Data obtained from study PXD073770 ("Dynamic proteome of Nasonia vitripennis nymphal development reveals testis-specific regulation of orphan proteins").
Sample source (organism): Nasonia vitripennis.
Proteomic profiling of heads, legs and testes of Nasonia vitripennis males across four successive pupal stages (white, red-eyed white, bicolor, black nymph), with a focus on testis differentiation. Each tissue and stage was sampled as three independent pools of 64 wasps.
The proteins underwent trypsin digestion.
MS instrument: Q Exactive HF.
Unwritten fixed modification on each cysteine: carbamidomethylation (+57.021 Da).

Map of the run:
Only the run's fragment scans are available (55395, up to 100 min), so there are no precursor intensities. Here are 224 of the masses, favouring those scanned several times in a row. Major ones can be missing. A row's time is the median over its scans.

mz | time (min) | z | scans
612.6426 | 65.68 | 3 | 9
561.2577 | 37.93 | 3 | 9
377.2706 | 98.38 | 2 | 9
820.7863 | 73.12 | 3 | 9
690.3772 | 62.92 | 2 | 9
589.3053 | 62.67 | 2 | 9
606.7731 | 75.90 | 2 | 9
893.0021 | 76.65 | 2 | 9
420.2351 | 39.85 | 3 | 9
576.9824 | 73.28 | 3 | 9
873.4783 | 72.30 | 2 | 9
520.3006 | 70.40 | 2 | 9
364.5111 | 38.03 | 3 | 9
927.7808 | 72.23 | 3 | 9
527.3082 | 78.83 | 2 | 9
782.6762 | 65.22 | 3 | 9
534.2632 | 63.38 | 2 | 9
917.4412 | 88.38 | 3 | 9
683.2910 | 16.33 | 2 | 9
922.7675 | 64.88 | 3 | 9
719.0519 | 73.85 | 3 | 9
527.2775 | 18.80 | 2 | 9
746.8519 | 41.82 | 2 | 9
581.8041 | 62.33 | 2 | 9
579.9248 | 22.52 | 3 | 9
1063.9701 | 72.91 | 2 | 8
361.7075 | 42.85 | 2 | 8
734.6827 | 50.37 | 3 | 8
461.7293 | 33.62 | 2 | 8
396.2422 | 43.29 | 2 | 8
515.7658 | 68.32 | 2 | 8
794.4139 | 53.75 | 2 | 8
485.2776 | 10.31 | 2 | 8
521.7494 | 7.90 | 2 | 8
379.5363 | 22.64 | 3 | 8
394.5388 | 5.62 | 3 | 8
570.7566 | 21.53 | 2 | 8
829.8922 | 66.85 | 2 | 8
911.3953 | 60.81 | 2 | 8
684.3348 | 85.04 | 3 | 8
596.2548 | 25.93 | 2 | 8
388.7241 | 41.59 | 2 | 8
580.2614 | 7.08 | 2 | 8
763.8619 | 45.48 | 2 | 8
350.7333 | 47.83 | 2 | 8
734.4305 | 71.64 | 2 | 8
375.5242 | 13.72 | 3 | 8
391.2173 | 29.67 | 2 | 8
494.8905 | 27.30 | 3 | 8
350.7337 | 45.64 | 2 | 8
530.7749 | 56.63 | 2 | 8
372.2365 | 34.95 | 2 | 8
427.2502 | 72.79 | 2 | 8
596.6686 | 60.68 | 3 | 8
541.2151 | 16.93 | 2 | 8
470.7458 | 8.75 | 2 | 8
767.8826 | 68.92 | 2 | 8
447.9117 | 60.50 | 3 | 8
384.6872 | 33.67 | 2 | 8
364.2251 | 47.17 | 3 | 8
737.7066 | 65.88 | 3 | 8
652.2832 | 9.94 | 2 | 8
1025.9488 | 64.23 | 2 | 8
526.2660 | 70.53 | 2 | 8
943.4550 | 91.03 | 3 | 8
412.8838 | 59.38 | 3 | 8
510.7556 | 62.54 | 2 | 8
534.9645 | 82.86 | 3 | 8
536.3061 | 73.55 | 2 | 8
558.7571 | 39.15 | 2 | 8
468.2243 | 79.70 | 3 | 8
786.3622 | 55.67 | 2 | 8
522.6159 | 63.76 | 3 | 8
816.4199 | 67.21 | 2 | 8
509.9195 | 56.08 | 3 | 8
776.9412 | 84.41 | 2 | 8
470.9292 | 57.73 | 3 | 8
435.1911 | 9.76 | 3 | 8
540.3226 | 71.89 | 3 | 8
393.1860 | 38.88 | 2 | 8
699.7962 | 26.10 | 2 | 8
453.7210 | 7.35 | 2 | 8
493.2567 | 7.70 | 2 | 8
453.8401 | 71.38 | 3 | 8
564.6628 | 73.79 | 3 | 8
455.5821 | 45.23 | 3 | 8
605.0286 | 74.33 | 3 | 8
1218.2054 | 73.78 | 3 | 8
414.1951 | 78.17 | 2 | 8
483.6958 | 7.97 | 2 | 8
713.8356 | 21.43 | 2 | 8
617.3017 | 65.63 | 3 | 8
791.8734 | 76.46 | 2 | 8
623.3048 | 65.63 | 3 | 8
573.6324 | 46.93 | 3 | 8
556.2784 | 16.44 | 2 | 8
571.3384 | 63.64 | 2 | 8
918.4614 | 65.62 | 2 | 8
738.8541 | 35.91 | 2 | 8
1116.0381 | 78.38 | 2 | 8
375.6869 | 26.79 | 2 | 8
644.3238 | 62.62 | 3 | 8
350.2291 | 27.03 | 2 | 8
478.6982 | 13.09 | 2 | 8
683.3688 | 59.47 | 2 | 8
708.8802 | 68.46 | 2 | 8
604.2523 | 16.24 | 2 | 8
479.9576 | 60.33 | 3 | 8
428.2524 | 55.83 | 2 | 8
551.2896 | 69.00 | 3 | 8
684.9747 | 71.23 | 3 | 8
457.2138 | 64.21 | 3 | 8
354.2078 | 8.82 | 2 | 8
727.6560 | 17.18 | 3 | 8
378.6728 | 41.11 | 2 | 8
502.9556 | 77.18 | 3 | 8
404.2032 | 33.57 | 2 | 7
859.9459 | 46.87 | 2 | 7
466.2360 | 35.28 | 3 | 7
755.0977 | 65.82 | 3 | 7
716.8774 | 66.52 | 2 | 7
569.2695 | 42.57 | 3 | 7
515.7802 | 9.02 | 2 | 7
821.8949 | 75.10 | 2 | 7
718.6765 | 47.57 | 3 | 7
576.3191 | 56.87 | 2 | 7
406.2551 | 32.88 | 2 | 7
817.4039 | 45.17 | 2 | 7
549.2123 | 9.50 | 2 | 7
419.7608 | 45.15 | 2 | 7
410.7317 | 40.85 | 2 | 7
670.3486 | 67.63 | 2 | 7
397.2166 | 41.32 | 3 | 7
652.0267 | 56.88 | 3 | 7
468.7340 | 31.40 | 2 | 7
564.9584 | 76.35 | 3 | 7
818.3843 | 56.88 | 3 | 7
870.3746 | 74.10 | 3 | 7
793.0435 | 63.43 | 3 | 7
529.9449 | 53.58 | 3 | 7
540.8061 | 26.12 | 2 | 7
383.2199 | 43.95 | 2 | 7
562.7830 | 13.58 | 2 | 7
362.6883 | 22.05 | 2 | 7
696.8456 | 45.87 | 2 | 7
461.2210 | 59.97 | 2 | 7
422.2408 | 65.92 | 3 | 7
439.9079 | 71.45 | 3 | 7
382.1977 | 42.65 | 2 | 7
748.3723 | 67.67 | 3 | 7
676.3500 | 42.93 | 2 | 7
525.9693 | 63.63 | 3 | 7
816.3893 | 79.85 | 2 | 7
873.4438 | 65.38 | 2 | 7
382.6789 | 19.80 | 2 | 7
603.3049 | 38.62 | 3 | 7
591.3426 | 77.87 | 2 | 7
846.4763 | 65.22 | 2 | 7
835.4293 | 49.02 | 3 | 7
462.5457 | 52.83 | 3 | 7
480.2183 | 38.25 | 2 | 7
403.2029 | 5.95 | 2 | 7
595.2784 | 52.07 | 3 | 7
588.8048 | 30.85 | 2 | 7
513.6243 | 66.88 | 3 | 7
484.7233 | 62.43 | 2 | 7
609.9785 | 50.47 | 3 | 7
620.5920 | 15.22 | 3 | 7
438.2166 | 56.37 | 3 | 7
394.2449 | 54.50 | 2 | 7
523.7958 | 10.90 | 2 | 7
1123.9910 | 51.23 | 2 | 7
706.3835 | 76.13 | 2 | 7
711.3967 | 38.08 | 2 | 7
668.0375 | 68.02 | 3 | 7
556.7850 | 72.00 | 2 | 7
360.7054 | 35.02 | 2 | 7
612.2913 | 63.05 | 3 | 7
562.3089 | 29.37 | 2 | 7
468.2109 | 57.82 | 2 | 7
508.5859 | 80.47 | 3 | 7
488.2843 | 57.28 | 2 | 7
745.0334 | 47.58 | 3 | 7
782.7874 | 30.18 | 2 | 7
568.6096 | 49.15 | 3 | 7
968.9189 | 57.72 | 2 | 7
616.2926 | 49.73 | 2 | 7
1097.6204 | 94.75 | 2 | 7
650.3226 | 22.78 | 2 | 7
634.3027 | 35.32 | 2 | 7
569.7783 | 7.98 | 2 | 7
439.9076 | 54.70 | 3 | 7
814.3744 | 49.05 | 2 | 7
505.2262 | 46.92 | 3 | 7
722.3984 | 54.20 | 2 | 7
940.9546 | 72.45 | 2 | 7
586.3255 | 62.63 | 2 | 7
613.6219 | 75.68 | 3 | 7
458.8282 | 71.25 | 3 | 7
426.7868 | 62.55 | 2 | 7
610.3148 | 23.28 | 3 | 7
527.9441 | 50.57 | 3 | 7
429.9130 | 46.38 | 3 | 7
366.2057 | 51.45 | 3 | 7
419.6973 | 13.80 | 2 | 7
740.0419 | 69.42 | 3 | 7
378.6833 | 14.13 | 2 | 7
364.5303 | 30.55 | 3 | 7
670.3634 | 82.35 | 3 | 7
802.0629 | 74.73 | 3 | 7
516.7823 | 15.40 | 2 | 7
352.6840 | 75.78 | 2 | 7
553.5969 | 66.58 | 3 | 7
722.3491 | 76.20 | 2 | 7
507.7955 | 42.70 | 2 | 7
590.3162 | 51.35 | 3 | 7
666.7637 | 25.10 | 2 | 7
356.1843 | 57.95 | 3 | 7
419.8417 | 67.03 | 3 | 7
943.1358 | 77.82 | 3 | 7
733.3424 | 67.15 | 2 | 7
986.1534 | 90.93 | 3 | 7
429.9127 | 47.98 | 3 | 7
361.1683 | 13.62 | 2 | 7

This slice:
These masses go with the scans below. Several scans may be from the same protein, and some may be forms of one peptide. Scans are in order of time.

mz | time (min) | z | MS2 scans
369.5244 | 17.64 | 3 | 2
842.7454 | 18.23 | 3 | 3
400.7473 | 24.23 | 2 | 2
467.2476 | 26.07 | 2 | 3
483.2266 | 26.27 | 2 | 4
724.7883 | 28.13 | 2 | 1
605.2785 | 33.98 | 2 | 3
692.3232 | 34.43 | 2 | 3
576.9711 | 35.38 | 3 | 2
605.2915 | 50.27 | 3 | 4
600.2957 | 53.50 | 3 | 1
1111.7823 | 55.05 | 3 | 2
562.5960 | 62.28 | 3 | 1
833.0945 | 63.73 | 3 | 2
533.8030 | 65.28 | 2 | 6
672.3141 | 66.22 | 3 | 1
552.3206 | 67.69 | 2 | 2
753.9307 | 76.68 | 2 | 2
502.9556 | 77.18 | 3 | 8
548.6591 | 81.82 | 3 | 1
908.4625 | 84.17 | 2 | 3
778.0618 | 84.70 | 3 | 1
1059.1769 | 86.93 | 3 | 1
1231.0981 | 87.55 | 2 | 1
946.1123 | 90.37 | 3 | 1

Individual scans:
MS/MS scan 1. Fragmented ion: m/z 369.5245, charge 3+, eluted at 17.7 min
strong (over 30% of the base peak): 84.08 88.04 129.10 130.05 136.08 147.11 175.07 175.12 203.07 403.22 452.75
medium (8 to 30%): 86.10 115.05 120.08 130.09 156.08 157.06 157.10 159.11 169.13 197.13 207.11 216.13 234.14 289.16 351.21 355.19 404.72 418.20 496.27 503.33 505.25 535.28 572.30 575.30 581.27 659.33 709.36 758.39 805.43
Labelled peaks: 147.11 is y1 +K, 234.14 is y2 +S, 535.28 is y5 +PGF, 805.43 is y7 +NR, 403.22 is y7++, 452.75 is y8++ +V, 496.27 is y9++ +S, 203.07 is b2 +DS, 129.10 is y1-H2O, 130.09 is y1-NH3, 216.13 is y2-H2O, 88.04 is a1, 175.07 is a2, 84.08 is imm. K-NH3, 120.08 is imm. F
ID: DSVNRPGFSK [confident]

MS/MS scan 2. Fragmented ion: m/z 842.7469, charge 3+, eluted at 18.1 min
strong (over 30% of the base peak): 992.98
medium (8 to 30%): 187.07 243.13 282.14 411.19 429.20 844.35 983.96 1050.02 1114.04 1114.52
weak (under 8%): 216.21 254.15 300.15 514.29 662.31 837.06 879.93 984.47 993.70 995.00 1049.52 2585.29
Labelled peaks: -
ID: unassigned

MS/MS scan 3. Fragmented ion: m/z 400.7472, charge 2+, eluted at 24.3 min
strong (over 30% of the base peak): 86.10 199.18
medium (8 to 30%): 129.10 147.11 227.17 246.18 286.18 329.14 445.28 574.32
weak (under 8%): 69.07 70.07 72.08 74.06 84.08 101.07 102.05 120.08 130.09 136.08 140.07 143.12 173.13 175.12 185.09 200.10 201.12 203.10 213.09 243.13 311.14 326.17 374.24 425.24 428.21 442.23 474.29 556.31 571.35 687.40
Labelled peaks: 147.11 is y1 +K, 246.18 is y2 +V, 374.24 is y3 +Q, 445.28 is y4 +A, 574.32 is y5 +E, 687.40 is y6 +L, 227.17 is b2 +IL, 129.10 is y1-H2O, 130.09 is y1-NH3, 556.31 is y5-H2O, 199.18 is a2, 200.10 is internal AQ, 243.13 is internal LE, 311.14 is internal EAQ-H2O, 329.14 is internal EAQ, 428.21 is internal EAQV, 442.23 is internal LEAQ, 72.08 is imm. V, 84.08 is imm. K-NH3, 86.10 is imm. L/I, 101.07 is imm. Q, 102.05 is imm. E
ID: ILEAQVK [confident]

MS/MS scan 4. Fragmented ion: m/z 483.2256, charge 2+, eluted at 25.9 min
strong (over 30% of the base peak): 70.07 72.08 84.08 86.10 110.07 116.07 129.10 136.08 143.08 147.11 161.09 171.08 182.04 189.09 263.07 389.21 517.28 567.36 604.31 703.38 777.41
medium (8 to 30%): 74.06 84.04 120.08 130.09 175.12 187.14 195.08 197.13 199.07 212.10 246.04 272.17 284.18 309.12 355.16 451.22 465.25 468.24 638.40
Labelled peaks: 147.11 is y1 +K, 517.28 is y4 +PCI, 604.31 is y5 +S, 703.38 is y6 +V, 263.07 is b2 +DM[Oxidation], 129.10 is y1-H2O, 130.09 is y1-NH3, 199.07 is b2-CH4SO, 451.22 is precursor-CH4SO++, 70.07 is imm. P, 72.08 is imm. V, 84.08 is imm. K-NH3, 86.10 is imm. L/I
ID: DM[Oxidation]VSPCIK [confident]

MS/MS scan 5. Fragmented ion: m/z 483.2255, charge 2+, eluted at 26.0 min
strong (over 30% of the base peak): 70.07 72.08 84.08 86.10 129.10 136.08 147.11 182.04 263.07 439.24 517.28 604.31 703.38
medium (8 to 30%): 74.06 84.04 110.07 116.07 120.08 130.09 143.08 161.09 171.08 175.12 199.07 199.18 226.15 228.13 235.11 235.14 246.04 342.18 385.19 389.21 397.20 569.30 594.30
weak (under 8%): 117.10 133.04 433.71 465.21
Same precursor as scan 4 and at about the same time. Recurring here: that scan's b2, y1, y4, y5 and y6.
Labelled peaks: 147.11 is y1 +K, 517.28 is y4 +PCI, 604.31 is y5 +S, 703.38 is y6 +V, 263.07 is b2 +DM[Oxidation], 129.10 is y1-H2O, 130.09 is y1-NH3, 199.07 is b2-CH4SO, 70.07 is imm. P, 72.08 is imm. V, 84.08 is imm. K-NH3, 86.10 is imm. L/I, 133.04 is imm. C(cam)
ID: DM[Oxidation]VSPCIK [confident]

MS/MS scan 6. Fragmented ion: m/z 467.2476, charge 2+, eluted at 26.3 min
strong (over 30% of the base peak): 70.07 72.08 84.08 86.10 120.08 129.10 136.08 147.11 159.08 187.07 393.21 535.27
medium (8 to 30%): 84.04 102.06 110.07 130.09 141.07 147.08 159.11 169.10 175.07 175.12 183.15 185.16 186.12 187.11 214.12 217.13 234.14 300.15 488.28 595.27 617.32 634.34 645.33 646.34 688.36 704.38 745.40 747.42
Labelled peaks: 147.11 is y1 +K, 234.14 is y2 +S, 535.27 is y5 +SDV, 634.34 is y6 +V, 747.42 is y7 +L, 187.07 is b2 +GE, 300.15 is b3 +L, 129.10 is y1-H2O, 130.09 is y1-NH3, 159.08 is a2, 72.08 is imm. V, 84.04 is imm. E-H2O, 84.08 is imm. K-NH3, 86.10 is imm. L/I, 102.06 is imm. E
ID: GELVSDVSK [confident]

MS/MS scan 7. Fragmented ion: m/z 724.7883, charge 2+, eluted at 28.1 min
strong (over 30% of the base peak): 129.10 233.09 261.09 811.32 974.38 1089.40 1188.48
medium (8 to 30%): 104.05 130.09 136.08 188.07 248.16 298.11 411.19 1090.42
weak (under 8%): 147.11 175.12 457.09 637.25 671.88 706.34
Labelled peaks: 147.11 is y1 +K, 248.16 is y2 +T, 637.25 is y5 +NCD, 811.32 is y7 +SS, 974.38 is y8 +Y, 1089.40 is y9 +D, 1188.48 is y10 +V, 261.09 is b2 +ME, 129.10 is y1-H2O, 130.09 is y1-NH3, 233.09 is a2, 104.05 is imm. M, 136.08 is imm. Y
ID: MEVDYSSNCDTK [confident]

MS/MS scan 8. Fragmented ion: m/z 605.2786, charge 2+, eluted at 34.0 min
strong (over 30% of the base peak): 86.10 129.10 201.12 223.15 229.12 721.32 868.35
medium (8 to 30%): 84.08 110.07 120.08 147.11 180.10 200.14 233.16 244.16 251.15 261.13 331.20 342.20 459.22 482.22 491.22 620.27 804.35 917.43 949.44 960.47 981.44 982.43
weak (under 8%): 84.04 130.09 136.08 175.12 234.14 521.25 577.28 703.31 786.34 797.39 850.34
Labelled peaks: 147.11 is y1 +K, 244.16 is y2 +P, 331.20 is y3 +S, 620.27 is y5 +CE, 721.32 is y6 +T, 868.35 is y7 +M[Oxidation], 981.44 is y8 +I, 491.22 is y8++, 229.12 is b2 +DI, 342.20 is b3 +I, 129.10 is y1-H2O, 130.09 is y1-NH3, 703.31 is y6-H2O, 804.35 is y7-CH4SO, 850.34 is y7-H2O, 917.43 is y8-CH4SO, 459.22 is y8-CH4SO++, 482.22 is y8-H2O++, 201.12 is a2, 261.13 is internal IM[Oxidation], 84.04 is imm. E-H2O, 84.08 is imm. K-NH3, 86.10 is imm. L/I
ID: DIIM[Oxidation]TCESPK [confident]

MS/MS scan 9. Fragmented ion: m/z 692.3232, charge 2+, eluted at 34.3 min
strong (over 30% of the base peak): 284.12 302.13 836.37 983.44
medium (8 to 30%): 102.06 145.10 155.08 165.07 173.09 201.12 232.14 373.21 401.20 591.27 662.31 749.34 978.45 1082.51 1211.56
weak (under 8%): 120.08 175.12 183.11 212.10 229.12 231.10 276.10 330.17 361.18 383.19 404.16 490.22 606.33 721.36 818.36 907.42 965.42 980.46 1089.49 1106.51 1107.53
Labelled peaks: 175.12 is y1 +R, 232.14 is y2 +G, 361.18 is y3 +E, 490.22 is y4 +E, 591.27 is y5 +T, 662.31 is y6 +A, 749.34 is y7 +S, 836.37 is y8 +S, 983.44 is y9 +F, 1082.51 is y10 +V, 1211.56 is y11 +E, 173.09 is b2 +AT, 302.13 is b3 +E, 401.20 is b4 +V, 818.36 is y8-H2O, 965.42 is y9-H2O, 155.08 is b2-H2O, 284.12 is b3-H2O, 383.19 is b4-H2O, 145.10 is a2, 373.21 is a4, 201.12 is internal EV-CO, 229.12 is internal EV, 231.10 is internal TE, 330.17 is internal TEV, 102.06 is imm. E, 120.08 is imm. F
ID: ATEVFSSATEEGR [confident]
Further peaks fit a co-eluting peptide: M[Oxidation]QQAADDFQVGR/2 at m/z 691.31, with 276.10 is b2, 606.33 is y5, 721.36 is y6, 907.42 is y8, 978.45 is y9, 1106.51 is y10

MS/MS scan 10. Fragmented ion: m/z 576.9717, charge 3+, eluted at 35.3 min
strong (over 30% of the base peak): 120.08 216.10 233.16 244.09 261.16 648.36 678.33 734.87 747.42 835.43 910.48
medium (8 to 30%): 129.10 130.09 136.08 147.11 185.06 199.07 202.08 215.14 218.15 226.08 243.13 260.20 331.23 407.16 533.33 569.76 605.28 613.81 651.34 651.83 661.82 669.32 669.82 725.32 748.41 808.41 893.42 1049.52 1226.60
Labelled peaks: 147.11 is y1 +K, 260.20 is y2 +I, 331.23 is y3 +A, 1226.60 is y11, 613.81 is y11++, 678.33 is y12++ +E, 734.87 is y13++ +I, 808.41 is y14++ +F, 261.16 is b2 +LF, 129.10 is y1-H2O, 130.09 is y1-NH3, 669.32 is y12-H2O++, 669.82 is y12-NH3++, 233.16 is a2, 215.14 is internal IE-CO, 216.10 is internal SAG, 243.13 is internal IE, 120.08 is imm. F
ID: LFIESAGEEREHAIK [confident]
Further peaks fit a co-eluting peptide: NEYVDTTIAK/2 at m/z 577.29, with 218.15 is y2, 244.09 is b2, 407.16 is b3, 533.33 is y5, 648.36 is y6, 747.42 is y7, 910.48 is y8

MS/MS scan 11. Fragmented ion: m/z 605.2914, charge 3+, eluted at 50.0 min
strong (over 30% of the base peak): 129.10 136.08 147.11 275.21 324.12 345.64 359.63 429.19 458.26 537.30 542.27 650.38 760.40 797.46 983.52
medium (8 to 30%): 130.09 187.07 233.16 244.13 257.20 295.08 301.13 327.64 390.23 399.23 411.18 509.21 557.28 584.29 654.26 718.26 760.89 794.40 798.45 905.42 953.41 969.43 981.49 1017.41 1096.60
Labelled peaks: 147.11 is y1 +K, 275.21 is y2 +K, 390.23 is y3 +D, 537.30 is y4 +F, 650.38 is y5 +L, 797.46 is y6 +F, 399.23 is y6++, 983.52 is y8 +GE, 1096.60 is y9 +L, 760.40 is y14++, 295.08 is b2 +M[Oxidation]M[Oxidation], 324.12 is b6++, 718.26 is b7 +A, 359.63 is b7++, 1017.41 is b10 +LGE, 509.21 is b10++, 129.10 is y1-H2O, 130.09 is y1-NH3, 257.20 is y2-H2O, 654.26 is b7-CH4SO, 953.41 is b10-CH4SO, 187.07 is internal GE, 244.13 is internal DK
ID: M[Oxidation]M[Oxidation]ASHGALGEFLFDKK [confident]

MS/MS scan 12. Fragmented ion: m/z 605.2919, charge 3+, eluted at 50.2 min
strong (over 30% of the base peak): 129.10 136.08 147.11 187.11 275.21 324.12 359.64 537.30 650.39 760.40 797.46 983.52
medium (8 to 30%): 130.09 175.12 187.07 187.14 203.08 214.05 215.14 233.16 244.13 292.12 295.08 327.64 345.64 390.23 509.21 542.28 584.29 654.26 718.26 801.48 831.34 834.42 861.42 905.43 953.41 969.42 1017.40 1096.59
Same precursor as scan 11 and at about the same time. Recurring here: scan 11's y2, y3, y4, y5, y6, y8, y9 and y14++.
Labelled peaks: 147.11 is y1 +K, 275.21 is y2 +K, 390.23 is y3 +D, 537.30 is y4 +F, 650.39 is y5 +L, 797.46 is y6 +F, 983.52 is y8 +GE, 1096.59 is y9 +L, 760.40 is y14++, 295.08 is b2 +M[Oxidation]M[Oxidation], 324.12 is b6++, 718.26 is b7 +A, 359.64 is b7++, 831.34 is b8 +L, 509.21 is b10++ +GE, 129.10 is y1-H2O, 130.09 is y1-NH3, 187.11 is y3-NH3++, 654.26 is b7-CH4SO, 953.41 is b10-CH4SO, 187.07 is internal GE, 244.13 is internal DK
ID: M[Oxidation]M[Oxidation]ASHGALGEFLFDKK [confident]

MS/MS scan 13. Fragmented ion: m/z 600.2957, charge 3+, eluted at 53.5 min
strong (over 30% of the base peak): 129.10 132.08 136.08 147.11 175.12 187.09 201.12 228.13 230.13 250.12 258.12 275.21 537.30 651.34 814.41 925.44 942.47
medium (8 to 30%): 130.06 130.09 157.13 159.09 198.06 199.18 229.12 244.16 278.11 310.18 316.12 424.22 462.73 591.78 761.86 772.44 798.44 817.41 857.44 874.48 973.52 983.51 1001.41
Labelled peaks: 147.11 is y1 +K, 275.21 is y2 +K, 537.30 is y4 +FD, 983.51 is y8, 316.12 is b6++, 1001.41 is b10, 129.10 is y1-H2O, 130.09 is y1-NH3, 817.41 is y15-NH3++
ID: M[Oxidation]MASHGALGEFLFDKK at M+1 [possible]; or MM[Oxidation]ASHGALGEFLFDKK at M+1 [unlikely]

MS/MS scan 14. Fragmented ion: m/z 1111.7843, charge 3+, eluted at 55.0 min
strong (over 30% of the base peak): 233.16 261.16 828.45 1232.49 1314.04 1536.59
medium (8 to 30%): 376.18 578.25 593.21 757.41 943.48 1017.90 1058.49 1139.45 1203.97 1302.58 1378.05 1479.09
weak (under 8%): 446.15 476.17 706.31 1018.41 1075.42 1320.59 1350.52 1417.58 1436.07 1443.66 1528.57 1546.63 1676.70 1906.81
Labelled peaks: -
ID: unassigned
Some peaks fit a peptide that may have been co-isolated: FIDSDGAYGEGADETEEEDEDDDAPRKDEL/3 at m/z 1111.45, with 261.16 is b2, 376.18 is b3, 578.25 is b5, 706.31 is b7, 828.45 is y7, 943.48 is y8, 1302.58 is y11

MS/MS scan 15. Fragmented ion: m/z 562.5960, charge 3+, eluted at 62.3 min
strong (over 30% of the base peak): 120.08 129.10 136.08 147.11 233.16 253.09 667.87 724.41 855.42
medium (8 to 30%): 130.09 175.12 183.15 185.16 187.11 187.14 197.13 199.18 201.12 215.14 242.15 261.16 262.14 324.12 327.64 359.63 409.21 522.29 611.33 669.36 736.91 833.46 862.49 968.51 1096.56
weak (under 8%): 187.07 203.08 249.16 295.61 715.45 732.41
Against scan 11, this peptide measures about 128.09 Da lighter. Recurring here: that scan's b6++, b7++ and y1. Moved by the same mass: scan 11's y3 to 262.14 (y2 here), y4 to 409.21 (y3 here), y5 to 522.29 (y4 here), y6 to 669.36 (y5 here), y8 to 855.42 (y7 here).
Labelled peaks: 147.11 is y1 +K, 262.14 is y2 +D, 409.21 is y3 +F, 522.29 is y4 +L, 669.36 is y5 +F, 855.42 is y7 +GE, 968.51 is y8 +L, 1096.56 is y10 +GA, 295.61 is b5++, 324.12 is b6++ +G, 359.63 is b7++ +A, 129.10 is y1-H2O, 130.09 is y1-NH3, 187.07 is internal GE, 233.16 is internal FL-CO, 242.15 is internal GAL, 261.16 is internal FL, 120.08 is imm. F
ID: M[Oxidation]M[Oxidation]ASHGALGEFLFDK [confident]

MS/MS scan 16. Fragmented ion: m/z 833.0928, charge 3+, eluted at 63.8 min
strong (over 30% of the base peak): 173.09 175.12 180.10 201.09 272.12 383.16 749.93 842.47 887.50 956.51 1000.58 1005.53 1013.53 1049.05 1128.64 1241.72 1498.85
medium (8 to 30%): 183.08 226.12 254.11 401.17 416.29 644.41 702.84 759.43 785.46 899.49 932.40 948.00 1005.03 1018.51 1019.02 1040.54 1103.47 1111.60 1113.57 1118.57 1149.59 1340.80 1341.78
Labelled peaks: 1018.51 is y18++, 1118.57 is y20++ +SL, 180.10 is y4-NH3++, 1019.02 is y18++ isotope
ID: LM[Oxidation]SLVNNTTHLIHQEEMLASAK at M+1 [unlikely]; or LKCIHTACQEKPKFYTLFGR [unlikely]

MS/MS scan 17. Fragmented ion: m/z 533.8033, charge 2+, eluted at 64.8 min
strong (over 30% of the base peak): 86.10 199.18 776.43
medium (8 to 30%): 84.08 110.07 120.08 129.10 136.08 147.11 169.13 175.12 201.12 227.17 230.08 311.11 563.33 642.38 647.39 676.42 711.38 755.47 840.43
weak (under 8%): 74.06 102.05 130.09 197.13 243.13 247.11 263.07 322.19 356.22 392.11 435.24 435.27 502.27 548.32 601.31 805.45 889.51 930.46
Labelled peaks: 175.12 is y1 +R, 435.24 is y3 +LM[Oxidation], 548.32 is y4 +L, 711.38 is y5 +Y, 840.43 is y6 +E, 227.17 is b2 +II, 356.22 is b3 +E, 647.39 is y5-CH4SO, 776.43 is y6-CH4SO, 889.51 is y7-CH4SO, 199.18 is a2, 243.13 is internal IE, 86.10 is imm. L/I, 102.05 is imm. E, 136.08 is imm. Y
ID: IIEYLLM[Oxidation]R [confident]
Further peaks fit a co-eluting peptide: M[Oxidation]DELQLFR/2 at m/z 534.26, with 263.07 is b2, 322.19 is y2, 392.11 is b3, 435.27 is y3, 563.33 is y4, 676.42 is y5, 805.45 is y6

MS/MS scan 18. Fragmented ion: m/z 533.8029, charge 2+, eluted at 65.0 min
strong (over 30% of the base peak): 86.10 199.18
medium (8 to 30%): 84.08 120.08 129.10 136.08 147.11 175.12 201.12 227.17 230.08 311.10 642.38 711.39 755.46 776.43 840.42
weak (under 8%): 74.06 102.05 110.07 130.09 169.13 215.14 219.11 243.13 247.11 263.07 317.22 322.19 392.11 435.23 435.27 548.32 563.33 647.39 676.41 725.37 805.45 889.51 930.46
Same precursor as scan 17 and at about the same time. The peaks in common include that scan's b2, y1, y3, y4, y5 and y6.
Labelled peaks: 175.12 is y1 +R, 435.23 is y3 +LM[Oxidation], 548.32 is y4 +L, 711.39 is y5 +Y, 840.42 is y6 +E, 227.17 is b2 +II, 647.39 is y5-CH4SO, 776.43 is y6-CH4SO, 889.51 is y7-CH4SO, 199.18 is a2, 215.14 is internal IE-CO, 243.13 is internal IE, 86.10 is imm. L/I, 102.05 is imm. E, 136.08 is imm. Y
ID: IIEYLLM[Oxidation]R [confident]

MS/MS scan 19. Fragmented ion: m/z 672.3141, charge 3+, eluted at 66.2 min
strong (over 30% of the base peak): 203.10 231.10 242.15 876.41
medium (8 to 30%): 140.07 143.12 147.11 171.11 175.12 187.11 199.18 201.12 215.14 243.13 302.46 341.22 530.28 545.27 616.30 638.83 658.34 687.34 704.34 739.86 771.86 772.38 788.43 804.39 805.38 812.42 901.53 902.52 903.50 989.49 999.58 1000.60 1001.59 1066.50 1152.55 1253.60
Labelled peaks: 175.12 is y1 +R, 530.28 is y4 +HFA, 658.34 is y6 +GA, 805.38 is y7 +M[Oxidation], 876.41 is y8 +A, 989.49 is y9 +L, 1152.55 is y10 +Y, 1253.60 is y11 +T, 771.86 is y14++ +AAM[Oxidation], 231.10 is b2 +TE, 812.42 is y8-CH4SO, 739.86 is y14-CH4SO++, 203.10 is a2
ID: TEIEAAM[Oxidation]TYLAM[Oxidation]GAHFAR [confident]

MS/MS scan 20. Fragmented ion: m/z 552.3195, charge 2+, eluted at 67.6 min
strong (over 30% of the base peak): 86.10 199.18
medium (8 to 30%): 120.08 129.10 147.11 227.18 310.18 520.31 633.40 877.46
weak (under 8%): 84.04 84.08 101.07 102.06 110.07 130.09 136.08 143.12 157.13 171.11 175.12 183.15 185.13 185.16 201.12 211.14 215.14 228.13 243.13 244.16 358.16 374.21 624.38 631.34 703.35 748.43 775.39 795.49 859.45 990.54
Labelled peaks: 147.11 is y1 +K, 310.18 is y2 +Y, 520.31 is y4 +PI, 633.40 is y5 +I, 748.43 is y6 +D, 877.46 is y7 +E, 990.54 is y8 +L, 227.18 is b2 +LL, 129.10 is y1-H2O, 130.09 is y1-NH3, 199.18 is a2, 183.15 is internal IP-CO, 211.14 is internal IP, 215.14 is internal LE-CO, 243.13 is internal LE, 358.16 is internal LED, 374.21 is internal PIY, 84.04 is imm. E-H2O, 84.08 is imm. K-NH3, 86.10 is imm. L/I, 102.06 is imm. E, 136.08 is imm. Y
ID: LLEDIPIYK [confident]

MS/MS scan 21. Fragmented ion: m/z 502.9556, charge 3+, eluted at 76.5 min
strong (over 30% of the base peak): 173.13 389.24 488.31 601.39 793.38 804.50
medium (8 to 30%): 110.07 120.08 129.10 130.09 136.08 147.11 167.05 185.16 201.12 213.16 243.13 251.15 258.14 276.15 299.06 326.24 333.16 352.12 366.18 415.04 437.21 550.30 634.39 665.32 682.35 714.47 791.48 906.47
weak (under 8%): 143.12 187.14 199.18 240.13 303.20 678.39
Labelled peaks: 147.11 is y1 +K, 276.15 is y2 +E, 389.24 is y3 +L, 488.31 is y4 +V, 601.39 is y5 +L, 714.47 is y6 +L, 251.15 is b2 +LH, 366.18 is b3 +D, 437.21 is b4 +A, 550.30 is b5 +L, 665.32 is b6 +D, 333.16 is b6++, 793.38 is b7 +Q, 906.47 is b8 +L, 129.10 is y1-H2O, 130.09 is y1-NH3, 258.14 is y2-H2O, 185.16 is internal LV-CO, 213.16 is internal LV, 243.13 is internal LE, 326.24 is internal LLV, 110.07 is imm. H
ID: LHDALDQLLVLEK [confident]

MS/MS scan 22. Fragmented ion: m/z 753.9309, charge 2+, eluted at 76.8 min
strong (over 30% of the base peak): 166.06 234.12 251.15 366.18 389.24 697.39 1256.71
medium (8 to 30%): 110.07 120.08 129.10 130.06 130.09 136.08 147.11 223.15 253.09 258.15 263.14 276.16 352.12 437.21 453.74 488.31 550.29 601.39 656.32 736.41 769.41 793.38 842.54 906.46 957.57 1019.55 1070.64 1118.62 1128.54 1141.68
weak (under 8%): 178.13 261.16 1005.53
Same neutral mass as scan 21, in a different charge state and at about the same time. Shared peaks include scan 21's b5, b7, b8, y1, y2, y3, y4 and y5.
Labelled peaks: 147.11 is y1 +K, 276.16 is y2 +E, 389.24 is y3 +L, 488.31 is y4 +V, 601.39 is y5 +L, 842.54 is y7 +QL, 957.57 is y8 +D, 1070.64 is y9 +L, 1141.68 is y10 +A, 1256.71 is y11 +D, 697.39 is y12++ +H, 251.15 is b2 +LH, 366.18 is b3 +D, 437.21 is b4 +A, 550.29 is b5 +L, 793.38 is b7 +DQ, 906.46 is b8 +L, 453.74 is b8++, 1019.55 is b9 +L, 1118.62 is b10 +V, 129.10 is y1-H2O, 130.09 is y1-NH3, 258.15 is y2-H2O, 223.15 is a2, 253.09 is internal HD, 110.07 is imm. H
ID: LHDALDQLLVLEK [confident]

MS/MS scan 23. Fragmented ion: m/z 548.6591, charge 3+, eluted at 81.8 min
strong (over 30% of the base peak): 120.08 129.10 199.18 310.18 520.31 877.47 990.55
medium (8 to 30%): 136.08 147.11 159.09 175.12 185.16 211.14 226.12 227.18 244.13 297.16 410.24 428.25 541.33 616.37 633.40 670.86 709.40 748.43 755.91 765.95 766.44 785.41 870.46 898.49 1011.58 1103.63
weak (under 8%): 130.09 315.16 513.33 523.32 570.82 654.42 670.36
Relative to scan 20, the neutral mass is about 540.33 Da heavier. Shared peaks include scan 20's b2, y1, y2, y4, y5, y6, y7 and y8.
Labelled peaks: 147.11 is y1 +K, 310.18 is y2 +Y, 520.31 is y4 +PI, 633.40 is y5 +I, 748.43 is y6 +D, 877.47 is y7 +E, 990.55 is y8 +L, 1103.63 is y9 +L, 616.37 is y10++ +K, 709.40 is y12++ +AD, 765.95 is y13++ +L, 227.18 is b2 +LL, 541.33 is b5 +ADK, 654.42 is b6 +L, 1011.58 is b9 +LED, 129.10 is y1-H2O, 130.09 is y1-NH3, 523.32 is b5-H2O, 199.18 is a2, 211.14 is internal IP, 244.13 is internal DK, 315.16 is internal ADK, 428.25 is internal LADK, 136.08 is imm. Y, 766.44 is y13++ isotope
ID: LLADKLLEDIPIYK [confident]

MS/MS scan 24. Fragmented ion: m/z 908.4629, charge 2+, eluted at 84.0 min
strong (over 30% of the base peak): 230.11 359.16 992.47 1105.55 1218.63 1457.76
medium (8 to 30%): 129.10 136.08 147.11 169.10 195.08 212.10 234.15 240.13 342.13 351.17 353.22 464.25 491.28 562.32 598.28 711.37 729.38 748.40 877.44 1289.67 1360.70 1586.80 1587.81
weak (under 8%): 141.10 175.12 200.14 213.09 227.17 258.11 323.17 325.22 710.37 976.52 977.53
Labelled peaks: 147.11 is y1 +K, 234.15 is y2 +S, 491.28 is y5 +GSL, 562.32 is y6 +A, 748.40 is y7 +W, 877.44 is y8 +E, 992.47 is y9 +D, 1105.55 is y10 +L, 1218.63 is y11 +L, 1289.67 is y12 +A, 1360.70 is y13 +A, 1457.76 is y14 +P, 729.38 is y14++, 1586.80 is y15 +E, 230.11 is b2 +TQ, 359.16 is b3 +E, 598.28 is b6 +PAA, 711.37 is b7 +L, 129.10 is y1-H2O, 212.10 is b2-H2O, 213.09 is b2-NH3, 342.13 is b3-NH3, 141.10 is internal PA-CO, 169.10 is internal PA, 227.17 is internal LL, 240.13 is internal PAA, 258.11 is internal QE, 353.22 is internal PAAL, 1587.81 is y15 isotope
ID: TQEPAALLDEWAGSLSK [confident]

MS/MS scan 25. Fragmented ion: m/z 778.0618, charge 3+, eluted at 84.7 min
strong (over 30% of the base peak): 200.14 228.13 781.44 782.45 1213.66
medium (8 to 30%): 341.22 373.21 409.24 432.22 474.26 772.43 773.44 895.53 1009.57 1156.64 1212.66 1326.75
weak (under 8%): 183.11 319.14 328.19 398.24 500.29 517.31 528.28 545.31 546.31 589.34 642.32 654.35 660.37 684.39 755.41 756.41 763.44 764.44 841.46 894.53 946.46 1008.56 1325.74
Labelled peaks: 589.34 is y5, 660.37 is y6 +A, 946.46 is y17++, 328.19 is b3 +LDV
ID: LDVIAETFDETTSHIAPGIFR [possible]
Further peaks fit a co-eluting peptide: NILGFNIPPLTPEK/2 at m/z 776.94, with 228.13 is b2, 341.22 is b3, 373.21 is y3, 398.24 is b4, 474.26 is y4, 545.31 is b5, 684.39 is y6, 772.43 is b7, 781.44 is y7, 894.53 is y8, 1212.66 is y11, 1325.74 is y12

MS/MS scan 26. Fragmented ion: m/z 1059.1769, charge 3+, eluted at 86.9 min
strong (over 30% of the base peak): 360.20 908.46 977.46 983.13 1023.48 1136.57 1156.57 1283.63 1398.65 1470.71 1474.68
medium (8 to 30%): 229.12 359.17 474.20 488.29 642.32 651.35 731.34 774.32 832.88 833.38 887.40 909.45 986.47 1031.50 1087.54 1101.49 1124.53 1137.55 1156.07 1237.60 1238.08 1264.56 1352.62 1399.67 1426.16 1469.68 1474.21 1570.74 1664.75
Labelled peaks: 360.20 is y3 +GQR, 488.29 is y4 +K, 651.35 is y5 +Y, 908.46 is y7 +EQ, 1023.48 is y8 +D, 1136.57 is y9 +L, 1283.63 is y10 +F, 642.32 is y10++, 1398.65 is y11 +D, 1469.68 is y12 +A, 1570.74 is y13 +T, 1087.54 is y18++, 1156.07 is y19++ +H, 1237.60 is y20++ +Y, 1474.21 is y24++, 983.13 is y24+++, 229.12 is b2 +DI, 1474.68 is b12-H2O, 1399.67 is b23-H2O++, 359.17 is internal PFN, 474.20 is internal PFND, 774.32 is internal PFNDYH, 1156.57 is y19++ isotope
ID: DIPFNDYHLVDYLTADFLDEQYKGQR [confident]

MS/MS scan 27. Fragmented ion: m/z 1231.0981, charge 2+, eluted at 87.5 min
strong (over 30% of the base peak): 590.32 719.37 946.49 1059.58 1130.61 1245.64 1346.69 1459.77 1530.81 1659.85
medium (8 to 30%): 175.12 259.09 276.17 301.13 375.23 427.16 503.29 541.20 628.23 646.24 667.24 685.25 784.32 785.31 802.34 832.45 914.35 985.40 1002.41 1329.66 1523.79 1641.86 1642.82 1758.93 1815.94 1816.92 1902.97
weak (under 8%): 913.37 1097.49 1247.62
Labelled peaks: 175.12 is y1 +R, 276.17 is y2 +T, 375.23 is y3 +V, 503.29 is y4 +Q, 590.32 is y5 +S, 719.37 is y6 +E, 832.45 is y7 +L, 946.49 is y8 +N, 1059.58 is y9 +L, 1130.61 is y10 +A, 1245.64 is y11 +D, 1346.69 is y12 +T, 1459.77 is y13 +L, 1530.81 is y14 +A, 1659.85 is y15 +E, 1758.93 is y16 +V, 1815.94 is y17 +G, 1902.97 is y18 +S, 259.09 is b2 +EE, 646.24 is b5 +WNS, 802.34 is b7 +GV, 1002.41 is b9 +EA, 1329.66 is y12-NH3, 1642.82 is y15-NH3, 427.16 is b3-H2O, 541.20 is b4-H2O, 628.23 is b5-H2O, 685.25 is b6-H2O, 784.32 is b7-H2O, 785.31 is b7-NH3, 913.37 is b8-H2O, 914.35 is b8-NH3, 985.40 is b9-NH3, 1097.49 is b10-H2O, 301.13 is internal WN
ID: EEWNSGVEALTDALNLESQVTR [confident]

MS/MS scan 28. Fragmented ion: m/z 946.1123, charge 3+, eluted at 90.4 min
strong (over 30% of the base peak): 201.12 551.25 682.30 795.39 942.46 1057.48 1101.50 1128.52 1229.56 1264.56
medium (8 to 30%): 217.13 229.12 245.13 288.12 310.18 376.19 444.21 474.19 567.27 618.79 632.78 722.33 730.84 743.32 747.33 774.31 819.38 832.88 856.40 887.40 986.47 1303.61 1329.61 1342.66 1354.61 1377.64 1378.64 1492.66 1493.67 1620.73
Labelled peaks: 310.18 is y2 +YK, 567.27 is y4 +EQ, 682.30 is y5 +D, 795.39 is y6 +L, 942.46 is y7 +F, 1057.48 is y8 +D, 1128.52 is y9 +A, 1229.56 is y10 +T, 1342.66 is y11 +L, 1620.73 is y13 +DY, 1303.61 is y21++, 229.12 is b2 +DI, 1329.61 is b11, 1492.66 is b12 +Y, 201.12 is a2, 217.13 is internal PF-CO, 245.13 is internal PF, 288.12 is internal TAD, 376.19 is internal DFL, 474.19 is internal PFND, 774.31 is internal PFNDYH, 1493.67 is b12 isotope
ID: DIPFNDYHLVDYLTADFLDEQYK at M+2 [probable]

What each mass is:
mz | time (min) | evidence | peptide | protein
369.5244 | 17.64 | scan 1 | DSVNRPGFSK | Ferritin (A0A7M6UVZ8)
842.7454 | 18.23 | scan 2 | not assigned | -
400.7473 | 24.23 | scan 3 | ILEAQVK | Ferritin (A0A7M6UVZ8)
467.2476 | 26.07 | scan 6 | GELVSDVSK | Ferritin (A0A7M6UVZ8)
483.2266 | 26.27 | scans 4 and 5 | DM[Oxidation]VSPCIK | Ferritin (A0A7M6UVZ8)
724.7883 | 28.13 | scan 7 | MEVDYSSNCDTK | PCI domain-containing protein (A0A7M7G9N7)
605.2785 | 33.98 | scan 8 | DIIM[Oxidation]TCESPK | Ferritin (A0A7M6UVZ8)
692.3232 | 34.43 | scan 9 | ATEVFSSATEEGR | PCI domain-containing protein (A0A7M7G9N7)
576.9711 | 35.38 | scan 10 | LFIESAGEEREHAIK | Ferritin (A0A7M6UVZ8)
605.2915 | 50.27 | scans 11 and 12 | M[Oxidation]M[Oxidation]ASHGALGEFLFDKK | Ferritin (A0A7M6UVZ8)
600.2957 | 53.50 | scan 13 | M[Oxidation]MASHGALGEFLFDKK at M+1 (site uncertain) | Ferritin (A0A7M6UVZ8)
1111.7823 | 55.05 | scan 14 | not assigned | -
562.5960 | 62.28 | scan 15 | M[Oxidation]M[Oxidation]ASHGALGEFLFDK | Ferritin (A0A7M6UVZ8)
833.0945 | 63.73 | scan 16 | LM[Oxidation]SLVNNTTHLIHQEEMLASAK at M+1 (only a guess) | PCI domain-containing protein (A0A7M7G9N7), if the peptide is right
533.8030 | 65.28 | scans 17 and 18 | IIEYLLM[Oxidation]R | Ferritin (A0A7M6UVZ8)
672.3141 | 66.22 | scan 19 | TEIEAAM[Oxidation]TYLAM[Oxidation]GAHFAR | Ferritin (A0A7M6UVZ8)
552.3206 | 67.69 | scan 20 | LLEDIPIYK | PCI domain-containing protein (A0A7M7G9N7)
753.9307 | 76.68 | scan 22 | LHDALDQLLVLEK | PCI domain-containing protein (A0A7M7G9N7)
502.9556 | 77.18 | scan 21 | LHDALDQLLVLEK | PCI domain-containing protein (A0A7M7G9N7)
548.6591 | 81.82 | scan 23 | LLADKLLEDIPIYK | PCI domain-containing protein (A0A7M7G9N7)
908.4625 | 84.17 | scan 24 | TQEPAALLDEWAGSLSK | PCI domain-containing protein (A0A7M7G9N7)
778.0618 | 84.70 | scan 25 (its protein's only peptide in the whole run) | LDVIAETFDETTSHIAPGIFR (uncertain) | FAD dependent oxidoreductase domain-containing protein (A0A7M7Q4I0), if the peptide is right (rests on one peptide)
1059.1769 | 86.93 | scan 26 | DIPFNDYHLVDYLTADFLDEQYKGQR | Ferritin (A0A7M6UVZ8)
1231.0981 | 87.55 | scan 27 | EEWNSGVEALTDALNLESQVTR | Ferritin (A0A7M6UVZ8)
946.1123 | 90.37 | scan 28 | DIPFNDYHLVDYLTADFLDEQYK at M+2 | Ferritin (A0A7M6UVZ8)

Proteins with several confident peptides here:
- Scans 1, 3, 4, 5, 6, 8, 10, 11, 12, 13, 15, 17, 18, 19, 26, 27 and 28: 13 peptides of Ferritin (100116376, A0A7M6UVZ8). These scans cover residues 37-111, 122-143, 147-182 and 194-209 of its 215 residues.
- Scans 7, 9, 20, 21, 22, 23 and 24: 6 peptides of PCI domain-containing protein (100115111, A0A7M7G9N7). These scans cover residues 15-26, 39-51, 292-305, 332-344 and 414-430 of its 453 residues. Scan 16 may belong here too.